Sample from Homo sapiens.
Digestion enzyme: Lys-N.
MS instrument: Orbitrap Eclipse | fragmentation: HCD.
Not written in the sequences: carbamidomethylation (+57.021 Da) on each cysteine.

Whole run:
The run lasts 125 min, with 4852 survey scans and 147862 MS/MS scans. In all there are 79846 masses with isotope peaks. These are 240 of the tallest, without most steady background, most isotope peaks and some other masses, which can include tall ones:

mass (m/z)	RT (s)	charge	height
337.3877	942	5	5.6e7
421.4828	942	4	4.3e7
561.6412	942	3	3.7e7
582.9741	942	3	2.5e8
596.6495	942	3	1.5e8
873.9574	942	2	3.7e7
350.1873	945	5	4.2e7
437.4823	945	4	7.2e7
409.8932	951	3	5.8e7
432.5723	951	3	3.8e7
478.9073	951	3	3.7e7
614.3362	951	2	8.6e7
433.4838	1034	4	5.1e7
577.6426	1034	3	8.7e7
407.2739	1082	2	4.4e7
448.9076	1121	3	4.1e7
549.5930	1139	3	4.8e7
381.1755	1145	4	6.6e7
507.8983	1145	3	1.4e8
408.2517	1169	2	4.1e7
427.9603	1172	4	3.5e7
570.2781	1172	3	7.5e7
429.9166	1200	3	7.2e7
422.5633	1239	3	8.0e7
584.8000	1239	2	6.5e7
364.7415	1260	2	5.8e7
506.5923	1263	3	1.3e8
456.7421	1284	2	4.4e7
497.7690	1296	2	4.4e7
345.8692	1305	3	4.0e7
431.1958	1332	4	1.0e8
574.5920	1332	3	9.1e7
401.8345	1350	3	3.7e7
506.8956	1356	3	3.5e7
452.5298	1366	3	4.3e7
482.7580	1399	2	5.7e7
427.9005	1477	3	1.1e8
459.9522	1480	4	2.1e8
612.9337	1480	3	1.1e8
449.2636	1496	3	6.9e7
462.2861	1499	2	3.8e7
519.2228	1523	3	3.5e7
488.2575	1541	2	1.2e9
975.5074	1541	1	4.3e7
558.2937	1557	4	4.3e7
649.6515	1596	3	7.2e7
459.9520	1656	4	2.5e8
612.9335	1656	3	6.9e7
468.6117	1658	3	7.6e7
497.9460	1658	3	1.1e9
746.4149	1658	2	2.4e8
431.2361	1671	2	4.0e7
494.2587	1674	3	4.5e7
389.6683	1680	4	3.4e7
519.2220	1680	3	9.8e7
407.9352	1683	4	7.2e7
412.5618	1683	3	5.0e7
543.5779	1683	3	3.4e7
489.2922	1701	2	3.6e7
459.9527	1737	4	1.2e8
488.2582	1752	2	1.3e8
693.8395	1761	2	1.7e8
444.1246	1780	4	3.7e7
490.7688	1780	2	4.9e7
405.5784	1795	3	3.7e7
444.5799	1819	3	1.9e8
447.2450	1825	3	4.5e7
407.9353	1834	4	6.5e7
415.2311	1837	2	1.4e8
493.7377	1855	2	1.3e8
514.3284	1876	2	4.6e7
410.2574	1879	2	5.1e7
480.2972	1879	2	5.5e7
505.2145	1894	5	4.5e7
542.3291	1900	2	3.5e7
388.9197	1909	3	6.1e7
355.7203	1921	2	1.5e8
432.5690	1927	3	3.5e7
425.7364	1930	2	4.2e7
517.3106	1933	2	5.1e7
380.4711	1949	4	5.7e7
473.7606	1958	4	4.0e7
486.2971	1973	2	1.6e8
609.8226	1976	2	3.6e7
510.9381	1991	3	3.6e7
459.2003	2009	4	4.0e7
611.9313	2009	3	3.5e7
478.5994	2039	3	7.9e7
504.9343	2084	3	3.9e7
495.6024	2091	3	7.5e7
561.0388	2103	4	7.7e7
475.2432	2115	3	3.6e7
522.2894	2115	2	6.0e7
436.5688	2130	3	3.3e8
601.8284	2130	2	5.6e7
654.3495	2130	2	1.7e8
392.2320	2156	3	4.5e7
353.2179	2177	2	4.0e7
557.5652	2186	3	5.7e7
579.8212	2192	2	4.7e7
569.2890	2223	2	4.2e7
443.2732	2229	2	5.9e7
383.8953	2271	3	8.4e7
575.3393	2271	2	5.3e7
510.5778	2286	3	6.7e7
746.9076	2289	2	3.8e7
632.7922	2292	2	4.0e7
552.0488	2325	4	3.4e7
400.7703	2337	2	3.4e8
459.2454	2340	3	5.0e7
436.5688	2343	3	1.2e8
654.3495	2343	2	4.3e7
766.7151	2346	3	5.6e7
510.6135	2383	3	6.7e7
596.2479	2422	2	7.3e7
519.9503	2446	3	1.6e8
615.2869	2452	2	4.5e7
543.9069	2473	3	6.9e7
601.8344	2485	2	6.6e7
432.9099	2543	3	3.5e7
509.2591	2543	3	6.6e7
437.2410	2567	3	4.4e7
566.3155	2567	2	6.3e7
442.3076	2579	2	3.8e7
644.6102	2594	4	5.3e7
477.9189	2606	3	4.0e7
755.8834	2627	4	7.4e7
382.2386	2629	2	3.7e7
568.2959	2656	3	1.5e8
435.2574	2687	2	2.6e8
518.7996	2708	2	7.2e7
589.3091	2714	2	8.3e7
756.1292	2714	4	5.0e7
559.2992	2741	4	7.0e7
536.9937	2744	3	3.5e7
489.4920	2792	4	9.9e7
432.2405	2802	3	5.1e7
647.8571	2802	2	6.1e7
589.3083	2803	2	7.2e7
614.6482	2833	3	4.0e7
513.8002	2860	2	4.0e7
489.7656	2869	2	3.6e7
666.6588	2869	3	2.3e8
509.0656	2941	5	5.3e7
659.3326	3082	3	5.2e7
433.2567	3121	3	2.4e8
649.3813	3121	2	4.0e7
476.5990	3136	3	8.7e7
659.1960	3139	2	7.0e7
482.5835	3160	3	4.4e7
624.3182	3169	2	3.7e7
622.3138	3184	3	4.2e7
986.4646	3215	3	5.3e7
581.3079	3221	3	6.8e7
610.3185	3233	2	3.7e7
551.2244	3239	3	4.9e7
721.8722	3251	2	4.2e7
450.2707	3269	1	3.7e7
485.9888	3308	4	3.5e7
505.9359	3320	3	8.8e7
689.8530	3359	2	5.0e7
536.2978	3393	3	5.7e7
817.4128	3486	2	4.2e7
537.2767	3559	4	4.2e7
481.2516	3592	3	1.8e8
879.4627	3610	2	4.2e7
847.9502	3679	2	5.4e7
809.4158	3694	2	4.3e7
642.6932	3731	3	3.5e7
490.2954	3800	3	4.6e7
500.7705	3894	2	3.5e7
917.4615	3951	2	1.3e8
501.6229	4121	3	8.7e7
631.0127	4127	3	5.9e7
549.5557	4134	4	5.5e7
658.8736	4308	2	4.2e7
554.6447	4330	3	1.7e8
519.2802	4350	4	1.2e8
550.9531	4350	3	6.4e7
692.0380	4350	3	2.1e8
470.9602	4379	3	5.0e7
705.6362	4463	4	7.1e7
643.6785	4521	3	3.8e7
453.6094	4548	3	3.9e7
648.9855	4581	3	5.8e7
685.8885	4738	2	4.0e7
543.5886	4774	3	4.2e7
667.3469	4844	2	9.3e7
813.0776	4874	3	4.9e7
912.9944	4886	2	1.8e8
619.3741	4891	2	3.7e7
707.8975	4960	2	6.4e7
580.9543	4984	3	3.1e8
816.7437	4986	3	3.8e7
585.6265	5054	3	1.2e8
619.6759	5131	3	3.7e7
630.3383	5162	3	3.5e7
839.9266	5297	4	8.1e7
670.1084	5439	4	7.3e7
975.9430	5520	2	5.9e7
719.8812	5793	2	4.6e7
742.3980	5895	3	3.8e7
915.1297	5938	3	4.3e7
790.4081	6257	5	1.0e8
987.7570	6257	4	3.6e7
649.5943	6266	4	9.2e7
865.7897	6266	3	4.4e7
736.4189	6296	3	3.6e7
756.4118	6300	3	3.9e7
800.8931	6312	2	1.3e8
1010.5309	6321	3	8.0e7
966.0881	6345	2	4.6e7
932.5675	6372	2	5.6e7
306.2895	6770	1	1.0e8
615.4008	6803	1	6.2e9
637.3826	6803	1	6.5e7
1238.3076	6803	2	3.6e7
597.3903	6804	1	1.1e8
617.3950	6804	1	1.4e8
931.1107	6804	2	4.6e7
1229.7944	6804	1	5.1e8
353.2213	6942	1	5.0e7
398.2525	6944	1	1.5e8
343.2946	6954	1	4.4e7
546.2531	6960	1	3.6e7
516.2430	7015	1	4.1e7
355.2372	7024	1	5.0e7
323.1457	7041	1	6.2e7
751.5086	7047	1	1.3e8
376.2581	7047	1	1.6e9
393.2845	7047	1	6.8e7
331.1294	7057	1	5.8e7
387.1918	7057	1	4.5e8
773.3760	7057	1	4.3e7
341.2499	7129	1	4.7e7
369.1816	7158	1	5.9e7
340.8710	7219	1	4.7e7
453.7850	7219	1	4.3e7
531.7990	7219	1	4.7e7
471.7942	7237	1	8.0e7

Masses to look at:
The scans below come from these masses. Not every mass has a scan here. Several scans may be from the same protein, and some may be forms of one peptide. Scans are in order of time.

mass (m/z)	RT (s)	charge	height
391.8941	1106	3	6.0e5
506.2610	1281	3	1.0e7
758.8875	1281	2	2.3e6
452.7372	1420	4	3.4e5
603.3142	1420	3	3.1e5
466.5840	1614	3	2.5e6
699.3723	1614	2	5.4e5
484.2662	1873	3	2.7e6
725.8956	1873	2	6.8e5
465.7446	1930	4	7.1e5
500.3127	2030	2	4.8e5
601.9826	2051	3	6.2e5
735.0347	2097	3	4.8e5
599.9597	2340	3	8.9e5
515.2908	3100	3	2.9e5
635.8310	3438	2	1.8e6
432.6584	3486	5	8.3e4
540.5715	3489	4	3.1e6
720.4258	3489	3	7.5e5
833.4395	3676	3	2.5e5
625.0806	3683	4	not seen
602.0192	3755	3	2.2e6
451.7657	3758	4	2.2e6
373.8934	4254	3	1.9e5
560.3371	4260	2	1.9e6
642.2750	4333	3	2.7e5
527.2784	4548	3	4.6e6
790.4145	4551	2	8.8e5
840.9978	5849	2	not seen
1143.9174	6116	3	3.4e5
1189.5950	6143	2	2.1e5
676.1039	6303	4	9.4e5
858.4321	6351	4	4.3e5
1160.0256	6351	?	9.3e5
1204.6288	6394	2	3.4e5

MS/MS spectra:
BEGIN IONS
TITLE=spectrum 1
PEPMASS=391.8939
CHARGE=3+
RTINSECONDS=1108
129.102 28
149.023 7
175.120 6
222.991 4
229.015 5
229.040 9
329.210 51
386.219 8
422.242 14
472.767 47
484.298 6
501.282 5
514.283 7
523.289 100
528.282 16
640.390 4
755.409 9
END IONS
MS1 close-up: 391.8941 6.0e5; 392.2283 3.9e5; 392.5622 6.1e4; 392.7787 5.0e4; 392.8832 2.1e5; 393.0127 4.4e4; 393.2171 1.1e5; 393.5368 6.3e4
What it could be: {"KTTADGVARVR": "99%"}
Fragment assignments: y1 175.120; y6^2 329.210; y8^2 422.242; y9^2 472.767; y10^2 523.289; y4-NH3 484.298; y6-NH3 640.390; y7-NH3 755.409; y10-H2O^2 514.283; parent-NH3^3 386.219

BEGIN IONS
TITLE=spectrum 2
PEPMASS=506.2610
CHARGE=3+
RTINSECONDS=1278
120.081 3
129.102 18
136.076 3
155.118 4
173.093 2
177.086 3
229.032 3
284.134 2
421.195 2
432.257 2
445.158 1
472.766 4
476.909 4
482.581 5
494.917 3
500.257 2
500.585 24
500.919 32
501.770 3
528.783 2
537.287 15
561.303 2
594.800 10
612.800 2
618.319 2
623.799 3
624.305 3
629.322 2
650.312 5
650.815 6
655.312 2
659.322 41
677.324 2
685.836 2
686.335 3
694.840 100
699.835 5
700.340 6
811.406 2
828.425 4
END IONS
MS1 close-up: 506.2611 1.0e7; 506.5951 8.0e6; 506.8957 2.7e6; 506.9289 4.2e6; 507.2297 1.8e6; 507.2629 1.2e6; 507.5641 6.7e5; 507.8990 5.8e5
What it could be: {"KAEDEVQRERVSA": "99%"}
Fragment assignments: y2 177.086; y4 432.257; y5 561.303; y8^2 472.766; y9^2 537.287; y10^2 594.800; y11^2 659.322; y12^2 694.840; y7-NH3 828.425; y11-H2O^2 650.312; y12-H2O^2 685.836; b10-NH3^2 612.800; parent-H2O^3 500.257; parent-NH3^3 500.585; int. AEDE 445.158; parent-NH3^3 M+1 500.919; y11-H2O^2 M+1 650.815

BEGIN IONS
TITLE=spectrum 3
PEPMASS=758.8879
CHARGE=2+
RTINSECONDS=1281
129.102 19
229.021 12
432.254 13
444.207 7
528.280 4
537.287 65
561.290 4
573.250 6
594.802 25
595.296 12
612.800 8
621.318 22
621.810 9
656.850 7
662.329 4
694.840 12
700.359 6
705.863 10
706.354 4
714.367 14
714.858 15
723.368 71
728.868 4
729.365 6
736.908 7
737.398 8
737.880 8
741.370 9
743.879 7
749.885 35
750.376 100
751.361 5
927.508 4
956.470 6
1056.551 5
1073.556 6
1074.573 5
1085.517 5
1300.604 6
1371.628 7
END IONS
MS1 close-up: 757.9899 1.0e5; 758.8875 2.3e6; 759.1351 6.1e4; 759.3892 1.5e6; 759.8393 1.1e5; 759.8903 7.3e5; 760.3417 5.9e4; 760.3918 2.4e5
Same neutral mass as scan 2, at another charge and at about the same time. Shared peaks include scan 2's y4, y5, y9^2, y10^2 and y12^2.
What it could be: {"KAEDEVQRERVSA": "99%"}
Fragment assignments: y4 432.254; y5 561.290; y9 1073.556; y9^2 537.287; y10^2 594.802; y12^2 694.840; b4 444.207; b5 573.250; b8 956.470; b9 1085.517; b10^2 621.318; b12^2 714.367; y8-NH3 927.508; y9-NH3 1056.551; y9-H2O^2 528.280; y11-NH3 1300.604; y12-NH3 1371.628; b10-NH3^2 612.800; b11-NH3^2 662.329; b12-NH3^2 705.863; parent-H2O^2 749.885; parent-NH3^2 750.376

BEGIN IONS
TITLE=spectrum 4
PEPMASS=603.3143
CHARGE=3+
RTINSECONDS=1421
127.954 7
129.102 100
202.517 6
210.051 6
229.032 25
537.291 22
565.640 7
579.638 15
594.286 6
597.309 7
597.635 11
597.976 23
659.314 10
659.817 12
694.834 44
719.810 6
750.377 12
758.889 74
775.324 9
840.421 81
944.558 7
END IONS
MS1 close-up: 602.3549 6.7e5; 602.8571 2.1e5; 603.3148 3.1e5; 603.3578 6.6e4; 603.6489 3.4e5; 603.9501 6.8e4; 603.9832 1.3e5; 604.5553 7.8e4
Compared with scan 2, the neutral mass is about 291.16 Da heavier. The peaks in common include that scan's y9^2, y11^2 and y12^2.
What it could be: {"KYKAEDEVQRERVSA": "90%"}
Fragment assignments: y9^2 537.291; y11^2 659.314; y12^2 694.834; y13^2 758.889; y14^2 840.421; y13-NH3^2 750.377; parent-H2O^3 597.309; parent-NH3^3 597.635; y11^2 M+1 659.817

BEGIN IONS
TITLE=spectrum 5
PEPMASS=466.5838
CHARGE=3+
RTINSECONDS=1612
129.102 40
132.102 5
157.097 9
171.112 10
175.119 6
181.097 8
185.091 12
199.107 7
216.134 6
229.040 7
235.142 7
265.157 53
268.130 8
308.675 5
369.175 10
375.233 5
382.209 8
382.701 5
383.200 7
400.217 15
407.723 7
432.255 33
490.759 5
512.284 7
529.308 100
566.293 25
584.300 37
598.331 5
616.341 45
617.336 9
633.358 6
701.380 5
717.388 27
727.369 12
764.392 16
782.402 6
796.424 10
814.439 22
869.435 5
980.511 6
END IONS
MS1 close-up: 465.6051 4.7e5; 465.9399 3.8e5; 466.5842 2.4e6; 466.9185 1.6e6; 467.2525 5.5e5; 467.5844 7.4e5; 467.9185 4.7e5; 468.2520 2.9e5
What it could be: {"KSPSPSPTSPGSLR": "99%"}
Fragment assignments: y1 175.119; y3 375.233; y4 432.255; y5 529.308; y5^2 265.157; y6 616.341; y6^2 308.675; y7 717.388; y8 814.439; y8^2 407.723; b2 216.134; b3^2 157.097; b4 400.217; b6 584.300; b8 782.402; b9 869.435; y5-NH3 512.284; y6-H2O 598.331; y8-H2O 796.424; y10-H2O 980.511; y10-H2O^2 490.759; b2-NH3 199.107; b4-H2O 382.209; b6-H2O 566.293; b8-H2O 764.392; b8-H2O^2 382.701; int. SP 185.091; int. SPSP 369.175

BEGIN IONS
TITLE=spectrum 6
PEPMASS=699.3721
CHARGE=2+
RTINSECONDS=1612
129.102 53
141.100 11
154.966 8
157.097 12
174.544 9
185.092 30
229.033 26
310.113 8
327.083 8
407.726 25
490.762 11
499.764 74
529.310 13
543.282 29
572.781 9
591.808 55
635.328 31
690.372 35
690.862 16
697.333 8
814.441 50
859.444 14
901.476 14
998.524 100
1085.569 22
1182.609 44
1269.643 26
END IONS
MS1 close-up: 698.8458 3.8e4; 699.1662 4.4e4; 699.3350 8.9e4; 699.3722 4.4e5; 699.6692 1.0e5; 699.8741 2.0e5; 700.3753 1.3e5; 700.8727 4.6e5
The same neutral mass as scan 5, at another charge and at about the same time. Recurring here: scan 5's y5, y8 and y8^2.
What it could be: {"KSPSPSPTSPGSLR": "99%"}
Fragment assignments: y5 529.310; y8 814.441; y8^2 407.726; y9 901.476; y10 998.524; y10^2 499.764; y11 1085.569; y11^2 543.282; y12 1182.609; y12^2 591.808; y13 1269.643; y13^2 635.328; y10-H2O^2 490.762; parent-H2O^2 690.372; parent-NH3^2 690.862; int. SP-CO 157.097; int. SP 185.092

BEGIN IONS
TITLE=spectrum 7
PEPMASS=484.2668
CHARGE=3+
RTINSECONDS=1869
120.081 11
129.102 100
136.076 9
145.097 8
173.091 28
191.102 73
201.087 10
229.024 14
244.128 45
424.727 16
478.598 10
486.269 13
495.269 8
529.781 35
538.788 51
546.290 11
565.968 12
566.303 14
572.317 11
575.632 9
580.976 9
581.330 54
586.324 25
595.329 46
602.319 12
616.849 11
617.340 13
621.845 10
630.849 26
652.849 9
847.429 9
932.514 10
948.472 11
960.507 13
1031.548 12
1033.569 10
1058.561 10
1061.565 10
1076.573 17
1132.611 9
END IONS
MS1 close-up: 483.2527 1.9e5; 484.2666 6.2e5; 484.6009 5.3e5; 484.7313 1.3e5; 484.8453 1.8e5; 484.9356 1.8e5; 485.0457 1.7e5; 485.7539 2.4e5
What it could be: {"KTTSASRAVSSLATA": "90%"}
Fragment assignments: y2 191.102; y11 1033.569; b10^2 495.269; b11 1076.573; b11^2 538.788; b12^2 595.329; b13^2 630.849; y2-H2O 173.091; y3-H2O 244.128; y13-H2O^2 602.319; y14-H2O^2 652.849; b10-H2O^2 486.269; b11-H2O 1058.561; b11-H2O^2 529.781; b12-H2O^2 586.324; b13-H2O^2 621.845; parent-NH3^3 478.598

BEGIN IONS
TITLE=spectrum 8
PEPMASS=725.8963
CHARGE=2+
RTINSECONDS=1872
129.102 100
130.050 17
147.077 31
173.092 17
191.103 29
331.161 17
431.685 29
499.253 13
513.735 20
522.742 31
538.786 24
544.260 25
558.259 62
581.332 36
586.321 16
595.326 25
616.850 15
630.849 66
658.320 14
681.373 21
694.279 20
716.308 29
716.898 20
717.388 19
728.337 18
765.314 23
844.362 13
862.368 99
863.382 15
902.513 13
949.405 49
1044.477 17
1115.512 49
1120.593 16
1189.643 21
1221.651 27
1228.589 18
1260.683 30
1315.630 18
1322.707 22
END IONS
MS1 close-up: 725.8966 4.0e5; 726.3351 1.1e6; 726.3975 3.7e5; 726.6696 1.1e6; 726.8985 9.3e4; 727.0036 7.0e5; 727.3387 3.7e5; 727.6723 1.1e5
Same neutral mass as scan 7, in a different charge state and at about the same time. Shared peaks include that scan's b11^2, b12^2, b13^2 and y2.
What it could be: {"KTTSASRAVSSLATA": "99%"}
Fragment assignments: y2 191.103; y12 1120.593; y13 1221.651; y14 1322.707; b9 902.513; b11^2 538.786; b12 1189.643; b12^2 595.326; b13 1260.683; b13^2 630.849; b14^2 681.373; y2-H2O 173.092; b12-H2O^2 586.321; parent-H2O^2 716.898; parent-NH3^2 717.388
Looks chimeric with: KSDPYHATSGALSPAKDCGSQ, charge 3, m/z 726.34; its peaks: y1 147.077; b3 331.161; y6 694.279; b6 728.337; y7 765.314; y8 862.368; y9 949.405; b10 1044.477; b11 1115.512; b12 1228.589; b13 1315.630

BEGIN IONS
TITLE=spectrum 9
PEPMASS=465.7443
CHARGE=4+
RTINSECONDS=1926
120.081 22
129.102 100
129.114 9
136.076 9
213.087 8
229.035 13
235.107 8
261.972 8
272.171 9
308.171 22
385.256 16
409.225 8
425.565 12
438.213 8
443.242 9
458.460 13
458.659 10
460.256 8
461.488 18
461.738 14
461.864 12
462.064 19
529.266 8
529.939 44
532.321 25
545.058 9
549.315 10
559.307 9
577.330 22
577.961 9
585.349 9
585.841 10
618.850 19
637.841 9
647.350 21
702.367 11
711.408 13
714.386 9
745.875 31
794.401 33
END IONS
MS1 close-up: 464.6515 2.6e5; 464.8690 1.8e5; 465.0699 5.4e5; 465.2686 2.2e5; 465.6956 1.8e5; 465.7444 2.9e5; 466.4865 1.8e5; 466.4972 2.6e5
What it could be: {"KGSPSEVREN[+0.9840]KDFIRP": "90%"}
Fragment assignments: y2 272.171; y3 385.256; y4 532.321; y5 647.350; y10^2 637.841; y10^3 425.565; y11^2 702.367; y12^2 745.875; y13^2 794.401; y13^3 529.939; y15^3 577.961; parent-NH3^4 461.488; imm F 120.081; imm R 129.114; parent-NH3^4 M+1 461.738

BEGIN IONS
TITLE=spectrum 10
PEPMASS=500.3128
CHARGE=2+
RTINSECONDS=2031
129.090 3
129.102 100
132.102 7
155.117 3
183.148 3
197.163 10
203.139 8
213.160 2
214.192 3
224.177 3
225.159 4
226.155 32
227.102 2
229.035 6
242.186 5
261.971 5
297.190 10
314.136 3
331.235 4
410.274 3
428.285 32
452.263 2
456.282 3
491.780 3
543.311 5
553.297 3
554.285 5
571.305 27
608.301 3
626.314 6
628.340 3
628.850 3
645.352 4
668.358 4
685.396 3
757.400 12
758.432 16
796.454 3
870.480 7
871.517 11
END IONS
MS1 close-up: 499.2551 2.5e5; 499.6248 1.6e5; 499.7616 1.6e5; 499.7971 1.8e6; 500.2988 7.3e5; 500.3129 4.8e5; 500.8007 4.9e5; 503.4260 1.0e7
What it could be: {"KIQEAVKAL": "95%"}
Fragment assignments: y1 132.102; y2 203.139; y3 331.235; y7 758.432; y8 871.517; b2 242.186; b2-H2O 224.177; b2-NH3 225.159; b5-NH3 553.297; a2 214.192
Looks chimeric with: KIVDDPKAL, charge 2, m/z 499.80; its peaks: y4 428.285; b4 456.282; y5 543.311; b5 571.305; b6 668.358; b7 796.454

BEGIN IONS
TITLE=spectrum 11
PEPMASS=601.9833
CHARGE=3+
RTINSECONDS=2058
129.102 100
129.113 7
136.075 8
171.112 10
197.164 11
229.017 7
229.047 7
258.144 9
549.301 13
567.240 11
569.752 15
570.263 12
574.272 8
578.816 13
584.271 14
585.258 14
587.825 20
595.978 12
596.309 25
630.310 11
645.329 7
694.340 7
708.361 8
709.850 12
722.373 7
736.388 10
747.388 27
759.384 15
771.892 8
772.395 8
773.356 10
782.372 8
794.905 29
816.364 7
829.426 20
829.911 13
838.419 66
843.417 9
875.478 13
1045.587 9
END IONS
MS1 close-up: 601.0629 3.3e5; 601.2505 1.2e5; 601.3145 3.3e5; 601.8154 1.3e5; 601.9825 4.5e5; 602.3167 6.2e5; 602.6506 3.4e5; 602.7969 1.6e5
What it could be: {"KSAVEDEGLKGK[+28.0313]ISEAD": "80%"}
Fragment assignments: y7 747.388; y8 875.478; y10 1045.587; y11^2 587.825; y12^2 645.329; y13^2 709.850; y14^2 759.384; y15^2 794.905; y16^2 838.419; b5^2 258.144; b6 630.310; b8 816.364; y11-H2O^2 578.816; y16-H2O^2 829.426; y16-NH3^2 829.911; parent-H2O^3 595.978; parent-NH3^3 596.309; int. AV 171.112

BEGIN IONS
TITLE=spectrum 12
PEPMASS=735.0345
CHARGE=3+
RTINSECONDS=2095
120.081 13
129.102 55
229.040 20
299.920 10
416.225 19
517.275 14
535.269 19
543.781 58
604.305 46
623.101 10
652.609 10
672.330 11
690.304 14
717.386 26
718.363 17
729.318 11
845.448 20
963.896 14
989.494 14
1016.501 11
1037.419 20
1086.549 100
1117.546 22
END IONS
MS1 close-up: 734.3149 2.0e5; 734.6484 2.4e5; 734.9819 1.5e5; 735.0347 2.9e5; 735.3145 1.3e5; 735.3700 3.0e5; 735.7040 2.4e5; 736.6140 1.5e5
What it could be: {"KSPASTSSVNGTPGSQLSTPRSG": "90%"}
Fragment assignments: y4 416.225; y5 517.275; y6 604.305; y7 717.386; y10 989.494; y11 1086.549; y11^2 543.781; b9 845.448; b11 1016.501; b12 1117.546; y11-NH3^2 535.269

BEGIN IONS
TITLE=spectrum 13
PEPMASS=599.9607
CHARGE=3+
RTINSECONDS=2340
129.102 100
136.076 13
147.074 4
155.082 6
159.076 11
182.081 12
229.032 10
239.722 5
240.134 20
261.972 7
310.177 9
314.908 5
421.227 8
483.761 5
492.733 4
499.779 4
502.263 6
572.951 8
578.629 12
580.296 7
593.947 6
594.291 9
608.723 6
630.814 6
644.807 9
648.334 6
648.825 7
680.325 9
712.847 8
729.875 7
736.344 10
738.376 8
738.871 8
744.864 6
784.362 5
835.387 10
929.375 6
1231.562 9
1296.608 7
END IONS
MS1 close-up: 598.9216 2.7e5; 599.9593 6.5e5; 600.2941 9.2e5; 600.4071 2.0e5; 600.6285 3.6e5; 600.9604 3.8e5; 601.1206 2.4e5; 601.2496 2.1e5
What it could be: {"KEEIERM[+15.9949]VQEAEKY": "90%"}
Fragment assignments: y1 182.081; y2 310.177; y13^2 835.387; b9^2 580.296; b10^2 644.807; b11^2 680.325; b12^2 744.864; b2-H2O 240.134; b12-NH3^2 736.344; parent-CH4SO^3 578.629; parent-H2O^3 593.947; parent-NH3^3 594.291; imm Y 136.076

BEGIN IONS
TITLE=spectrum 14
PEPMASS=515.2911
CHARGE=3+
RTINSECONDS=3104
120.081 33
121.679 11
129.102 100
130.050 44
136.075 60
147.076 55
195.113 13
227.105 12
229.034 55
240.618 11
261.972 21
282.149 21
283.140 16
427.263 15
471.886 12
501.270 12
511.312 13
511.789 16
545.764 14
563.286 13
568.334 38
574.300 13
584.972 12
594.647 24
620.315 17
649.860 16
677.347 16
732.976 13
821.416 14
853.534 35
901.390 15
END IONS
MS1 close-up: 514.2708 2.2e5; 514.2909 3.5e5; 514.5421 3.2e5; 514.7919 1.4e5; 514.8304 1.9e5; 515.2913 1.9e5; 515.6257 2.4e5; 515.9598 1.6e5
What it could be: {"KVGREGIIPANYVQ": "90%"}
Fragment assignments: y1 147.076; b8 853.534; b8^2 427.263; b10^2 511.312; b11^2 568.334; b12^2 649.860; y1-NH3 130.050; int. PAN 283.140; imm Y 136.075

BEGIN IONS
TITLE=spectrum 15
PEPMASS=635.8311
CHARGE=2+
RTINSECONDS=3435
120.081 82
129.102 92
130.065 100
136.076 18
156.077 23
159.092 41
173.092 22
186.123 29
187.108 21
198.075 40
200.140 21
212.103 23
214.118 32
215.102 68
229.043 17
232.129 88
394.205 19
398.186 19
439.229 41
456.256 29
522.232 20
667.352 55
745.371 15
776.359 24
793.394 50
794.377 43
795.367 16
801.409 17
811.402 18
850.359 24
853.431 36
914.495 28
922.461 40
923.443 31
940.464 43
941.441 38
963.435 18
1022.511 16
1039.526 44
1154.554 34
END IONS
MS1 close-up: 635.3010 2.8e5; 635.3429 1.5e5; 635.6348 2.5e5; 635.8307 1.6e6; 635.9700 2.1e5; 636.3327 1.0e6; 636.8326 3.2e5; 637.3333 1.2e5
What it could be: {"KNVNPNWSVNV": "99%"}
Fragment assignments: y2 232.129; b4 456.256; b6 667.352; b7 853.431; b8 940.464; b9 1039.526; y2-H2O 214.118; y2-NH3 215.102; b4-NH3 439.229; b8-H2O 922.461; b8-NH3 923.443; b9-NH3 1022.511; imm W 159.092

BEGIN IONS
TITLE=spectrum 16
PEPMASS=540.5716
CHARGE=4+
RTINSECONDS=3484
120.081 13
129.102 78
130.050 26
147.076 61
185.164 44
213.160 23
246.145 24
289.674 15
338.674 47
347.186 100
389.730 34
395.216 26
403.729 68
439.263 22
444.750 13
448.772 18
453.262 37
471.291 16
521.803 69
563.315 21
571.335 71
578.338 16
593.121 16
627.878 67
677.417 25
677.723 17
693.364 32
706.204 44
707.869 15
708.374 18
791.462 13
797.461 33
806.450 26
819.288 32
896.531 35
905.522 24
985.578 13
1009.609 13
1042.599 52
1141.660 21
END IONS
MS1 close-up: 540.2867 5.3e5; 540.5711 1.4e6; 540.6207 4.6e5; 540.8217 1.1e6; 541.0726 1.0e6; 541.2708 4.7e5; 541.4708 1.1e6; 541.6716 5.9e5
What it could be: {"KAQIHDLVLVGGSTRIPKVQ": "99%"}
Fragment assignments: y1 147.076; y2 246.145; y4 471.291; y9 985.578; y10 1042.599; y10^2 521.803; y11 1141.660; y11^2 571.335; y12^2 627.878; y13^2 677.417; y15^2 791.462; y19^3 677.723; b5 578.338; b5^2 289.674; b6 693.364; b6^2 347.186; b7 806.450; b7^2 403.729; b8 905.522; b8^2 453.262; y1-NH3 130.050; b6-NH3^2 338.674; b7-NH3^2 395.216; b8-NH3^2 444.750; int. LV-CO 185.164; int. LV 213.160

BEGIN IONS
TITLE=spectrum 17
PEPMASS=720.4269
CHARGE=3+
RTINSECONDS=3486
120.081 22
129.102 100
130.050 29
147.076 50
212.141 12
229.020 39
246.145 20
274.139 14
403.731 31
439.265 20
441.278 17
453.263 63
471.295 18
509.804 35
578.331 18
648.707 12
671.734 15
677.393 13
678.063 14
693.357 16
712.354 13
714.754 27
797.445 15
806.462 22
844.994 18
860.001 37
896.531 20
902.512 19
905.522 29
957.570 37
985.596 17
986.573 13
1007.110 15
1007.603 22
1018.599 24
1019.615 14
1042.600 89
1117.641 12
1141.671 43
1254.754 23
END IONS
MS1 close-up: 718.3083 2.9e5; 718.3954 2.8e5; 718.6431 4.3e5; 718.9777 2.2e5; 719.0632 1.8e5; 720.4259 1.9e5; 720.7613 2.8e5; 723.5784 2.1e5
The same neutral mass as scan 16, at another charge and at about the same time. The peaks in common include scan 16's b8, b8^2, y1, y2, y4, y9, y10 and y11.
What it could be: {"KAQIHDLVLVGGSTRIPKVQ": "99%"}
Fragment assignments: y1 147.076; y2 246.145; y4 471.295; y9 985.596; y10 1042.600; y11 1141.671; y12 1254.754; y16^2 860.001; b4 441.278; b5 578.331; b6 693.357; b7 806.462; b7^2 403.731; b8 905.522; b8^2 453.263; b9 1018.599; b9^2 509.804; b16^2 844.994; b18^2 957.570; b19^2 1007.110; y1-NH3 130.050; b4-H2O^2 212.141; parent-NH3^3 714.754; b19^2 M+1 1007.603

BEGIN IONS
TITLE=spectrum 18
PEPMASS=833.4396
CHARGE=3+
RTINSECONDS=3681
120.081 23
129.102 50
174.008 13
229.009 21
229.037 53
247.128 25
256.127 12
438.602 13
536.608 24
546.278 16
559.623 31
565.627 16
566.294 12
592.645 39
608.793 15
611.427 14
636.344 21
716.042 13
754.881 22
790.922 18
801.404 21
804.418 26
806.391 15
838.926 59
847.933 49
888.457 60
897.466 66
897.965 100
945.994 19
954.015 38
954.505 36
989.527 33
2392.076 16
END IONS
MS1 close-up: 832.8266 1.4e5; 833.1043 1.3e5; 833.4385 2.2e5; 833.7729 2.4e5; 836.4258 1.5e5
What it could be: {"KHFNTGPKPNSTAAGVSVIATTALD as its M+1 isotope": "90%"}
Fragment assignments: y2 247.128; b15^2 754.881; b16^2 804.418; b17^2 847.933; b18^2 897.466; b19^2 954.015; b20^2 989.527; b17-H2O^2 838.926; b18-H2O^2 888.457; int. TGP 256.127; imm F 120.081; b18^2 M+1 897.965

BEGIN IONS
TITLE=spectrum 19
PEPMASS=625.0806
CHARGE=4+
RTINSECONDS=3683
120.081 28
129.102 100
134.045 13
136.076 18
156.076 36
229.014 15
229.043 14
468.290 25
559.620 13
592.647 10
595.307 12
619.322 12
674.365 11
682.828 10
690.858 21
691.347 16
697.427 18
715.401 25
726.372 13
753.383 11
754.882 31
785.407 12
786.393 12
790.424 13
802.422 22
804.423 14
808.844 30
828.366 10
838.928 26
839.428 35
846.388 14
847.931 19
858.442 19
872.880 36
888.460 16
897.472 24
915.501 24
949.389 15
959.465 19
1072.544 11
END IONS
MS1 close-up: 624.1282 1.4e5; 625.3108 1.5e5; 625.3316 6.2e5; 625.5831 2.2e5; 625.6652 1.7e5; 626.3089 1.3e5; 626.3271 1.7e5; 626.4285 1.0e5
What it could be: {"KHFNTGPKPNSTAAGVSVIATTALD": "90%"}
Fragment assignments: y1 134.045; y24^3 790.424; b13^2 690.858; b14^2 726.372; b15^2 754.882; b16^2 804.423; b17^2 847.931; b18^2 897.472; b17-H2O^2 838.928; b17-NH3^2 839.428; b18-H2O^2 888.460; imm F 120.081

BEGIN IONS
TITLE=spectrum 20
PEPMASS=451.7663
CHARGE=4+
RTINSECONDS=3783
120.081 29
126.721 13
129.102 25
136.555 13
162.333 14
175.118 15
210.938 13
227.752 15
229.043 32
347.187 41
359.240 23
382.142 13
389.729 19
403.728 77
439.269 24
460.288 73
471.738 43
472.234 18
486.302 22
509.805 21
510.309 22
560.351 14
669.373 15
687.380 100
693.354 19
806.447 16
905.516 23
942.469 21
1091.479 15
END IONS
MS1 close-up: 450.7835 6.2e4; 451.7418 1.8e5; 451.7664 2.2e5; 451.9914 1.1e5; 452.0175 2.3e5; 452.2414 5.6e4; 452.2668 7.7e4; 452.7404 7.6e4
Compared with scan 16, the neutral mass is about 355.22 Da lighter. The peaks in common include scan 16's b6^2, b7, b7^2 and b8. Moved by the same mass: that scan's y10 to 687.380 (y7 here).
What it could be: {"KAQIHDLVLVGGSTRIP": "90%"}
Fragment assignments: y4 486.302; y7 687.380; b6^2 347.187; b7 806.447; b7^2 403.728; b8 905.516; b9^2 509.805; b9^2 M+1 510.309

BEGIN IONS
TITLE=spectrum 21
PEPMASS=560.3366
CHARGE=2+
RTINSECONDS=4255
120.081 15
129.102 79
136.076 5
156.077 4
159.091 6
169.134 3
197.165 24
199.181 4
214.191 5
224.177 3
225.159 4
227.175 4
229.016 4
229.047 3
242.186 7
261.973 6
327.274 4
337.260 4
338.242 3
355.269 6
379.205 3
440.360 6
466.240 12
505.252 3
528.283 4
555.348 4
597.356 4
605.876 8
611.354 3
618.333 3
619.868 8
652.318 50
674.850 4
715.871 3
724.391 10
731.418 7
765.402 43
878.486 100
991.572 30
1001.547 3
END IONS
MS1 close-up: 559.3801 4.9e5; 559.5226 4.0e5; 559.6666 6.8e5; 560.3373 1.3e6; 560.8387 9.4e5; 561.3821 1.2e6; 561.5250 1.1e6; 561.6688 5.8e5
What it could be: {"KILIWSGRF": "99%"}
Fragment assignments: y3 379.205; y4 466.240; y5 652.318; y6 765.402; y7 878.486; y8 991.572; b2 242.186; b3 355.269; b2-H2O 224.177; b2-NH3 225.159; b3-H2O 337.260; b3-NH3 338.242; a2 214.191; a3 327.274; int. IL-CO 199.181; int. IL 227.175; imm F 120.081; imm W 159.091

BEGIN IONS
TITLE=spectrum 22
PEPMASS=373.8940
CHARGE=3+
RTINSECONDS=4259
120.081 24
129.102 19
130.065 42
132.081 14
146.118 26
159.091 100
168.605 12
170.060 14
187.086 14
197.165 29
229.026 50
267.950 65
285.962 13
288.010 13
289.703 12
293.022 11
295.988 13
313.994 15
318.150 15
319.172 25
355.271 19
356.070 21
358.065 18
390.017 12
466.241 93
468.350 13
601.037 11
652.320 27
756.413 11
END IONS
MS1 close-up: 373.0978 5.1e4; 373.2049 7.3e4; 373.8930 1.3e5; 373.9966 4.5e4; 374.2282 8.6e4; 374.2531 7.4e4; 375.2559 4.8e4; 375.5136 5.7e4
The same neutral mass as scan 21, in a different charge state and at about the same time. Shared peaks include scan 21's b3, y4 and y5.
What it could be: {"KILIWSGRF": "90%"}
Fragment assignments: y4 466.241; y5 652.320; b3 355.271; b4 468.350; y5-NH3^2 318.150; imm F 120.081; imm W 159.091

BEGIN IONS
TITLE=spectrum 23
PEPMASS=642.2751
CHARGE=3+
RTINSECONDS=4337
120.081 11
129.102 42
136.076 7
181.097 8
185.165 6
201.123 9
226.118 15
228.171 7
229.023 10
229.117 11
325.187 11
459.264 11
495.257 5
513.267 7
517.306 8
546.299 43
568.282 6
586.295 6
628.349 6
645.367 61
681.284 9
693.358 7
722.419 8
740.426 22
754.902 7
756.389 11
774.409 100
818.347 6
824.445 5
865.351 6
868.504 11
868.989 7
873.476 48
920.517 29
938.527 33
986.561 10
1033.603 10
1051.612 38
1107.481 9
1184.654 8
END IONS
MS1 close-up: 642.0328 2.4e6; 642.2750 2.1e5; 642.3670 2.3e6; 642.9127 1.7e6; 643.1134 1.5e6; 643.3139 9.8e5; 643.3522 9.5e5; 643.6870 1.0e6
What it could be: {"[+42.0106]-SFGRDMELEHFDERD": "60%"}
Fragment assignments: y5 681.284; y6 818.347; b7 865.351; b9 1107.481; imm F 120.081

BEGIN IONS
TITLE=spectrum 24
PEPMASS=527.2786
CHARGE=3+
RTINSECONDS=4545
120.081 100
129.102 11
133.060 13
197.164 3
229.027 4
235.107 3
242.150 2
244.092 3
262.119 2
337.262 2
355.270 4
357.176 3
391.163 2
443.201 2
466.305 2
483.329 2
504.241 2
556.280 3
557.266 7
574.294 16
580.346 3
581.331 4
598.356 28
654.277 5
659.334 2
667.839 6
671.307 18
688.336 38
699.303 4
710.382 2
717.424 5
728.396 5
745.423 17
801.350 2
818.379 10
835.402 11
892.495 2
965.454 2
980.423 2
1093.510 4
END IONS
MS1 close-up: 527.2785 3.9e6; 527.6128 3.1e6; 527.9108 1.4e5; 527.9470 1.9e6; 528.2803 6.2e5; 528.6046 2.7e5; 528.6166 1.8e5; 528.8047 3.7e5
What it could be: {"KLLQDFFNGRDLN": "99%"}
Fragment assignments: y1 133.060; y5 574.294; y6 688.336; y7 835.402; b3 355.270; b4 483.329; b5 598.356; b6 745.423; b7 892.495; b11^2 667.839; y5-H2O 556.280; y5-NH3 557.266; y6-NH3 671.307; y7-NH3 818.379; y8-NH3 965.454; b3-H2O 337.262; b4-NH3 466.305; b5-H2O 580.346; b5-NH3 581.331; b6-NH3 728.396; b11-NH3^2 659.334; a6 717.424; int. LQ 242.150; int. QD 244.092; int. FN 262.119; int. LQD 357.176; int. QDF 391.163; int. NGRD 443.201; int. LQDF 504.241; imm F 120.081

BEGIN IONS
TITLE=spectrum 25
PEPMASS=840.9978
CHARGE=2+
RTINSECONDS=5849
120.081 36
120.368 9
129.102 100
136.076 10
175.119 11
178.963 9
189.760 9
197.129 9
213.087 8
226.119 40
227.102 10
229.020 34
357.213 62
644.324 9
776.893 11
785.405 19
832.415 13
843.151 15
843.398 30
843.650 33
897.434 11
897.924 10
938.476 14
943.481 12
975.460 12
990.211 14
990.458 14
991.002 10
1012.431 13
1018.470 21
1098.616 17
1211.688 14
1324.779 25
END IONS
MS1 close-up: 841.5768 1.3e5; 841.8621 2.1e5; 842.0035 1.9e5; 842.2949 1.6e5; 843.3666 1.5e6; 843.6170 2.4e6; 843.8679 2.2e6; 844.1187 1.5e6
What it could be: {"KVTLVVGASQDIIPQL": "60%"}
Fragment assignments: y3 357.213; b11 1098.616; b12 1211.688; b13 1324.779

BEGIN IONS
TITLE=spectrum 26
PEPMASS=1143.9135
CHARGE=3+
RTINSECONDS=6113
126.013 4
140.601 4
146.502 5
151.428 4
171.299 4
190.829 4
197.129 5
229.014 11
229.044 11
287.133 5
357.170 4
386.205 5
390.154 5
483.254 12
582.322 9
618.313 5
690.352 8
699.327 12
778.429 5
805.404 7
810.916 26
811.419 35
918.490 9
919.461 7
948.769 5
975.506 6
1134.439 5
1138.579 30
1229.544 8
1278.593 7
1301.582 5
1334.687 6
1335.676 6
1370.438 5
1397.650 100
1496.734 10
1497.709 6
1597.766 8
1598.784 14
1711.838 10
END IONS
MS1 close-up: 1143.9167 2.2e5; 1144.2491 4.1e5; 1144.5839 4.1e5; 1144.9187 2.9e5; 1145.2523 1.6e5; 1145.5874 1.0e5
What it could be: {"KEIAEAYLGYPVTNAVITVPAYFNDSQRQAT": "90%"}
Fragment assignments: y6 690.352; y10 1229.544; y12 1397.650; y12^2 699.327; y13 1496.734; y14 1597.766; b7 805.404; b8 918.490; b9 975.506; b10 1138.579; b11^2 618.313; b12 1334.687; b15^2 810.916; int. PV 197.129; int. TNA 287.133; int. VTNA 386.205; int. PVTNA 483.254; int. PVTNAV 582.322; b15^2 M+1 811.419

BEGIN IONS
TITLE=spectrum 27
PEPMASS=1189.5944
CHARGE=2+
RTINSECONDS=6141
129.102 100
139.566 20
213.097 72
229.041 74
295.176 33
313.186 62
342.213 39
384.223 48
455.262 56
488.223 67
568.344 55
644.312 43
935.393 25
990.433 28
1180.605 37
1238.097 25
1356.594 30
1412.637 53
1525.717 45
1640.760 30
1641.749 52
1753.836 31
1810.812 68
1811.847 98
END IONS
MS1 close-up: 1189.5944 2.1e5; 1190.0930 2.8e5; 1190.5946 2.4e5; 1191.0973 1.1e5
What it could be: {"[+42.0106]-AKAAAIGIDLGTTYSCVGVFQHG": "98%"}
Fragment assignments: y2 213.097; y4 488.223; y6 644.312; y9 990.433; y13 1412.637; y14 1525.717; y15 1640.760; y16 1753.836; y17 1810.812; b3 313.186; b4 384.223; b5 455.262; b6 568.344; b3-H2O 295.176; parent-H2O^2 1180.605; int. KAAA 342.213; y15 M+1 1641.749

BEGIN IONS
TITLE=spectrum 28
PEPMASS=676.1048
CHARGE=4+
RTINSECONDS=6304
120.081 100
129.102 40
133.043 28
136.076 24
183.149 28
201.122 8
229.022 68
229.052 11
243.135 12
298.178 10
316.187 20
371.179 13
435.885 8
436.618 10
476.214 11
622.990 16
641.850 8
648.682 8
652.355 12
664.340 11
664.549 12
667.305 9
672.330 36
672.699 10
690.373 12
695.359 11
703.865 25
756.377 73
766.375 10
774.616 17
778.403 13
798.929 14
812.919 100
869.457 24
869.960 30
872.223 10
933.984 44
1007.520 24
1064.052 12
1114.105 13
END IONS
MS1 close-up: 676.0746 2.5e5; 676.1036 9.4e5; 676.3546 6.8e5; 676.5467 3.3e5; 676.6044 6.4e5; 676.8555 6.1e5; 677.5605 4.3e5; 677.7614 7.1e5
What it could be: {"KKTEEPPRDFDPALLEFLVCPLS": "90%"}
Fragment assignments: y3 316.187; y4 476.214; b2^2 129.102; b11^2 672.330; b13^2 756.377; b14^2 812.919; b15^2 869.457; b16^2 933.984; b16^3 622.990; b17^2 1007.520; b18^2 1064.052; y2-H2O 201.122; y3-H2O 298.178; b6-H2O 695.359; int. LE 243.135; imm F 120.081; imm C(cam) 133.043; b15^2 M+1 869.960

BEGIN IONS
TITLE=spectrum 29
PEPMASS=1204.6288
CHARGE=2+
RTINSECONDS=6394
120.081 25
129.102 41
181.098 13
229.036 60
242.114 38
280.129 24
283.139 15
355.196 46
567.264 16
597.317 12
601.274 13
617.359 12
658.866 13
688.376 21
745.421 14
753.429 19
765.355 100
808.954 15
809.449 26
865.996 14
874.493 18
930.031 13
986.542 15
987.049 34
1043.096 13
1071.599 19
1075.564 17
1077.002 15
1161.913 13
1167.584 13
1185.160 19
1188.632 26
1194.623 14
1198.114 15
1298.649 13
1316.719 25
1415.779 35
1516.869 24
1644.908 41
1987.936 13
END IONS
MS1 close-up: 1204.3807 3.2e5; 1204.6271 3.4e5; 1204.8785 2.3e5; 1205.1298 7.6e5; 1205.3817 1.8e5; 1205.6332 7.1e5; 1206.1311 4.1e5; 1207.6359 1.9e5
What it could be: no reliable match

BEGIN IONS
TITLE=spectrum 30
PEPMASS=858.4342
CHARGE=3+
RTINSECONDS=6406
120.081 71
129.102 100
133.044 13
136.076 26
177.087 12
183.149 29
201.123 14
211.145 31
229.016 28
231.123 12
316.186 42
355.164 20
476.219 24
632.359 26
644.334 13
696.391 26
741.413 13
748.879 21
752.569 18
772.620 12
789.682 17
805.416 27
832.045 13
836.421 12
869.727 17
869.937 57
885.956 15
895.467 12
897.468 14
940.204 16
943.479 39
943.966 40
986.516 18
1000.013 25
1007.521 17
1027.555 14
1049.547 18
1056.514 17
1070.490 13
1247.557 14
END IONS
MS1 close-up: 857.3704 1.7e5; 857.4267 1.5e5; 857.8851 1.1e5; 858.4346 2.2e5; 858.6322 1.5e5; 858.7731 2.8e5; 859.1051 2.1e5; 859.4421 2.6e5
Against scan 28, this peptide measures about 128.11 Da lighter. Shared peaks include scan 28's y3 and y4. Moved by the same mass, divided by the ion's charge: scan 28's b14^2 to 748.879 (b13^2 here), b15^2 to 805.416 (b14^2 here), b16^2 to 869.937 (b15^2 here), b17^2 to 943.479 (b16^2 here), b18^2 to 1000.013 (b17^2 here).
What it could be: {"KTEEPPRDFDPALLEFLVCPLS": "90%"}
Fragment assignments: y3 316.186; y4 476.219; b13^2 748.879; b14^2 805.416; b15^2 869.937; b16^2 943.479; b17^2 1000.013; b18^2 1049.547; y2-H2O 201.123; imm F 120.081; imm C(cam) 133.044

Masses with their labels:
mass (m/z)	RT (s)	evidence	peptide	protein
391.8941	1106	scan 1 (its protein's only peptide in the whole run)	KTTADGVARVR	GRIA3 (rests on one peptide)
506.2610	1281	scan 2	KAEDEVQRERVSA	HSPA1A
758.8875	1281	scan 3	KAEDEVQRERVSA	HSPA1A
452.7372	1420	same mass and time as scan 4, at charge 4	KYKAEDEVQRERVSA	HSPA1A
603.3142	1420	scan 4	KYKAEDEVQRERVSA	HSPA1A
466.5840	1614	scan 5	KSPSPSPTSPGSLR	DCLK1
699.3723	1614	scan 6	KSPSPSPTSPGSLR	DCLK1
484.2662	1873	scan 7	KTTSASRAVSSLATA	DCLK1
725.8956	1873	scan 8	KTTSASRAVSSLATA	DCLK1
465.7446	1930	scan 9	KGSPSEVREN[+0.9840]KDFIRP	DCLK1
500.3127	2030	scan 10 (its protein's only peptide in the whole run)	KIQEAVKAL	POLR1A (rests on one peptide)
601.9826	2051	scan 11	KSAVEDEGLKGK[+28.0313]ISEAD (uncertain)	HSPA1A, if the peptide is right
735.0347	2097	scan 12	KSPASTSSVNGTPGSQLSTPRSG	DCLK1
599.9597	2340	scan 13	KEEIERM[+15.9949]VQEAEKY	HSPA1A
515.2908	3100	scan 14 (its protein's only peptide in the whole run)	KVGREGIIPANYVQ	CSK (rests on one peptide)
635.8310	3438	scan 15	KNVNPNWSVNV	DCLK1 (or a close relative)
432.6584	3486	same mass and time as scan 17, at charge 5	KAQIHDLVLVGGSTRIPKVQ	HSPA1A
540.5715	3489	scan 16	KAQIHDLVLVGGSTRIPKVQ	HSPA1A
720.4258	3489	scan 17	KAQIHDLVLVGGSTRIPKVQ	HSPA1A
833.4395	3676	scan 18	KHFNTGPKPNSTAAGVSVIATTALD as its M+1 isotope	DCLK1
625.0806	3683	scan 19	KHFNTGPKPNSTAAGVSVIATTALD	DCLK1
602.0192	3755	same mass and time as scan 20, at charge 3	KAQIHDLVLVGGSTRIP	HSPA1A
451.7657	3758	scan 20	KAQIHDLVLVGGSTRIP	HSPA1A
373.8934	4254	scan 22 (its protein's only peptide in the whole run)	KILIWSGRF	FAM162A (rests on one peptide)
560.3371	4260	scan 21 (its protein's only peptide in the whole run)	KILIWSGRF	FAM162A (rests on one peptide)
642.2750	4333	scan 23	[+42.0106]-SFGRDMELEHFDERD (uncertain)	DCLK1, if the peptide is right
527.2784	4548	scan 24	KLLQDFFNGRDLN	HSPA1A
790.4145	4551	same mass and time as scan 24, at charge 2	KLLQDFFNGRDLN	HSPA1A
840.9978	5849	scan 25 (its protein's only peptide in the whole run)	KVTLVVGASQDIIPQL (uncertain)	COMT, if the peptide is right (rests on one peptide)
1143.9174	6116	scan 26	KEIAEAYLGYPVTNAVITVPAYFNDSQRQAT	HSPA1A
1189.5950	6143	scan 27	[+42.0106]-AKAAAIGIDLGTTYSCVGVFQHG	HSPA1A
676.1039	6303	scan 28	KKTEEPPRDFDPALLEFLVCPLS	PYURF
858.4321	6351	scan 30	KTEEPPRDFDPALLEFLVCPLS	PYURF
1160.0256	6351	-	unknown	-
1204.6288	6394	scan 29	unknown	-

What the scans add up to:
- Scans 2, 3, 4, 13, 16, 17, 20, 24, 26 and 27: 8 peptides of Heat shock 70 kDa protein 1A (HSPA1A, P0DMV8). These scans cover residues 2-24, 128-158, 328-360 and 512-538 of its 641 residues. Scan 11 may belong here too.
- Scans 5, 6, 7, 8, 9, 12, 15, 18 and 19: 6 peptides of Serine/threonine-protein kinase DCLK1 (DCLK1, O15075). These scans cover residues 144-185, 306-342 and 667-691 of its 740 residues. 1 of the peptides could also come from a close relative. Scan 23 may belong here too.
- Scans 28 and 30: 2 peptides of Protein preY, mitochondrial (PYURF, Q96I23). These scans cover residues 41-63 of its 114 residues.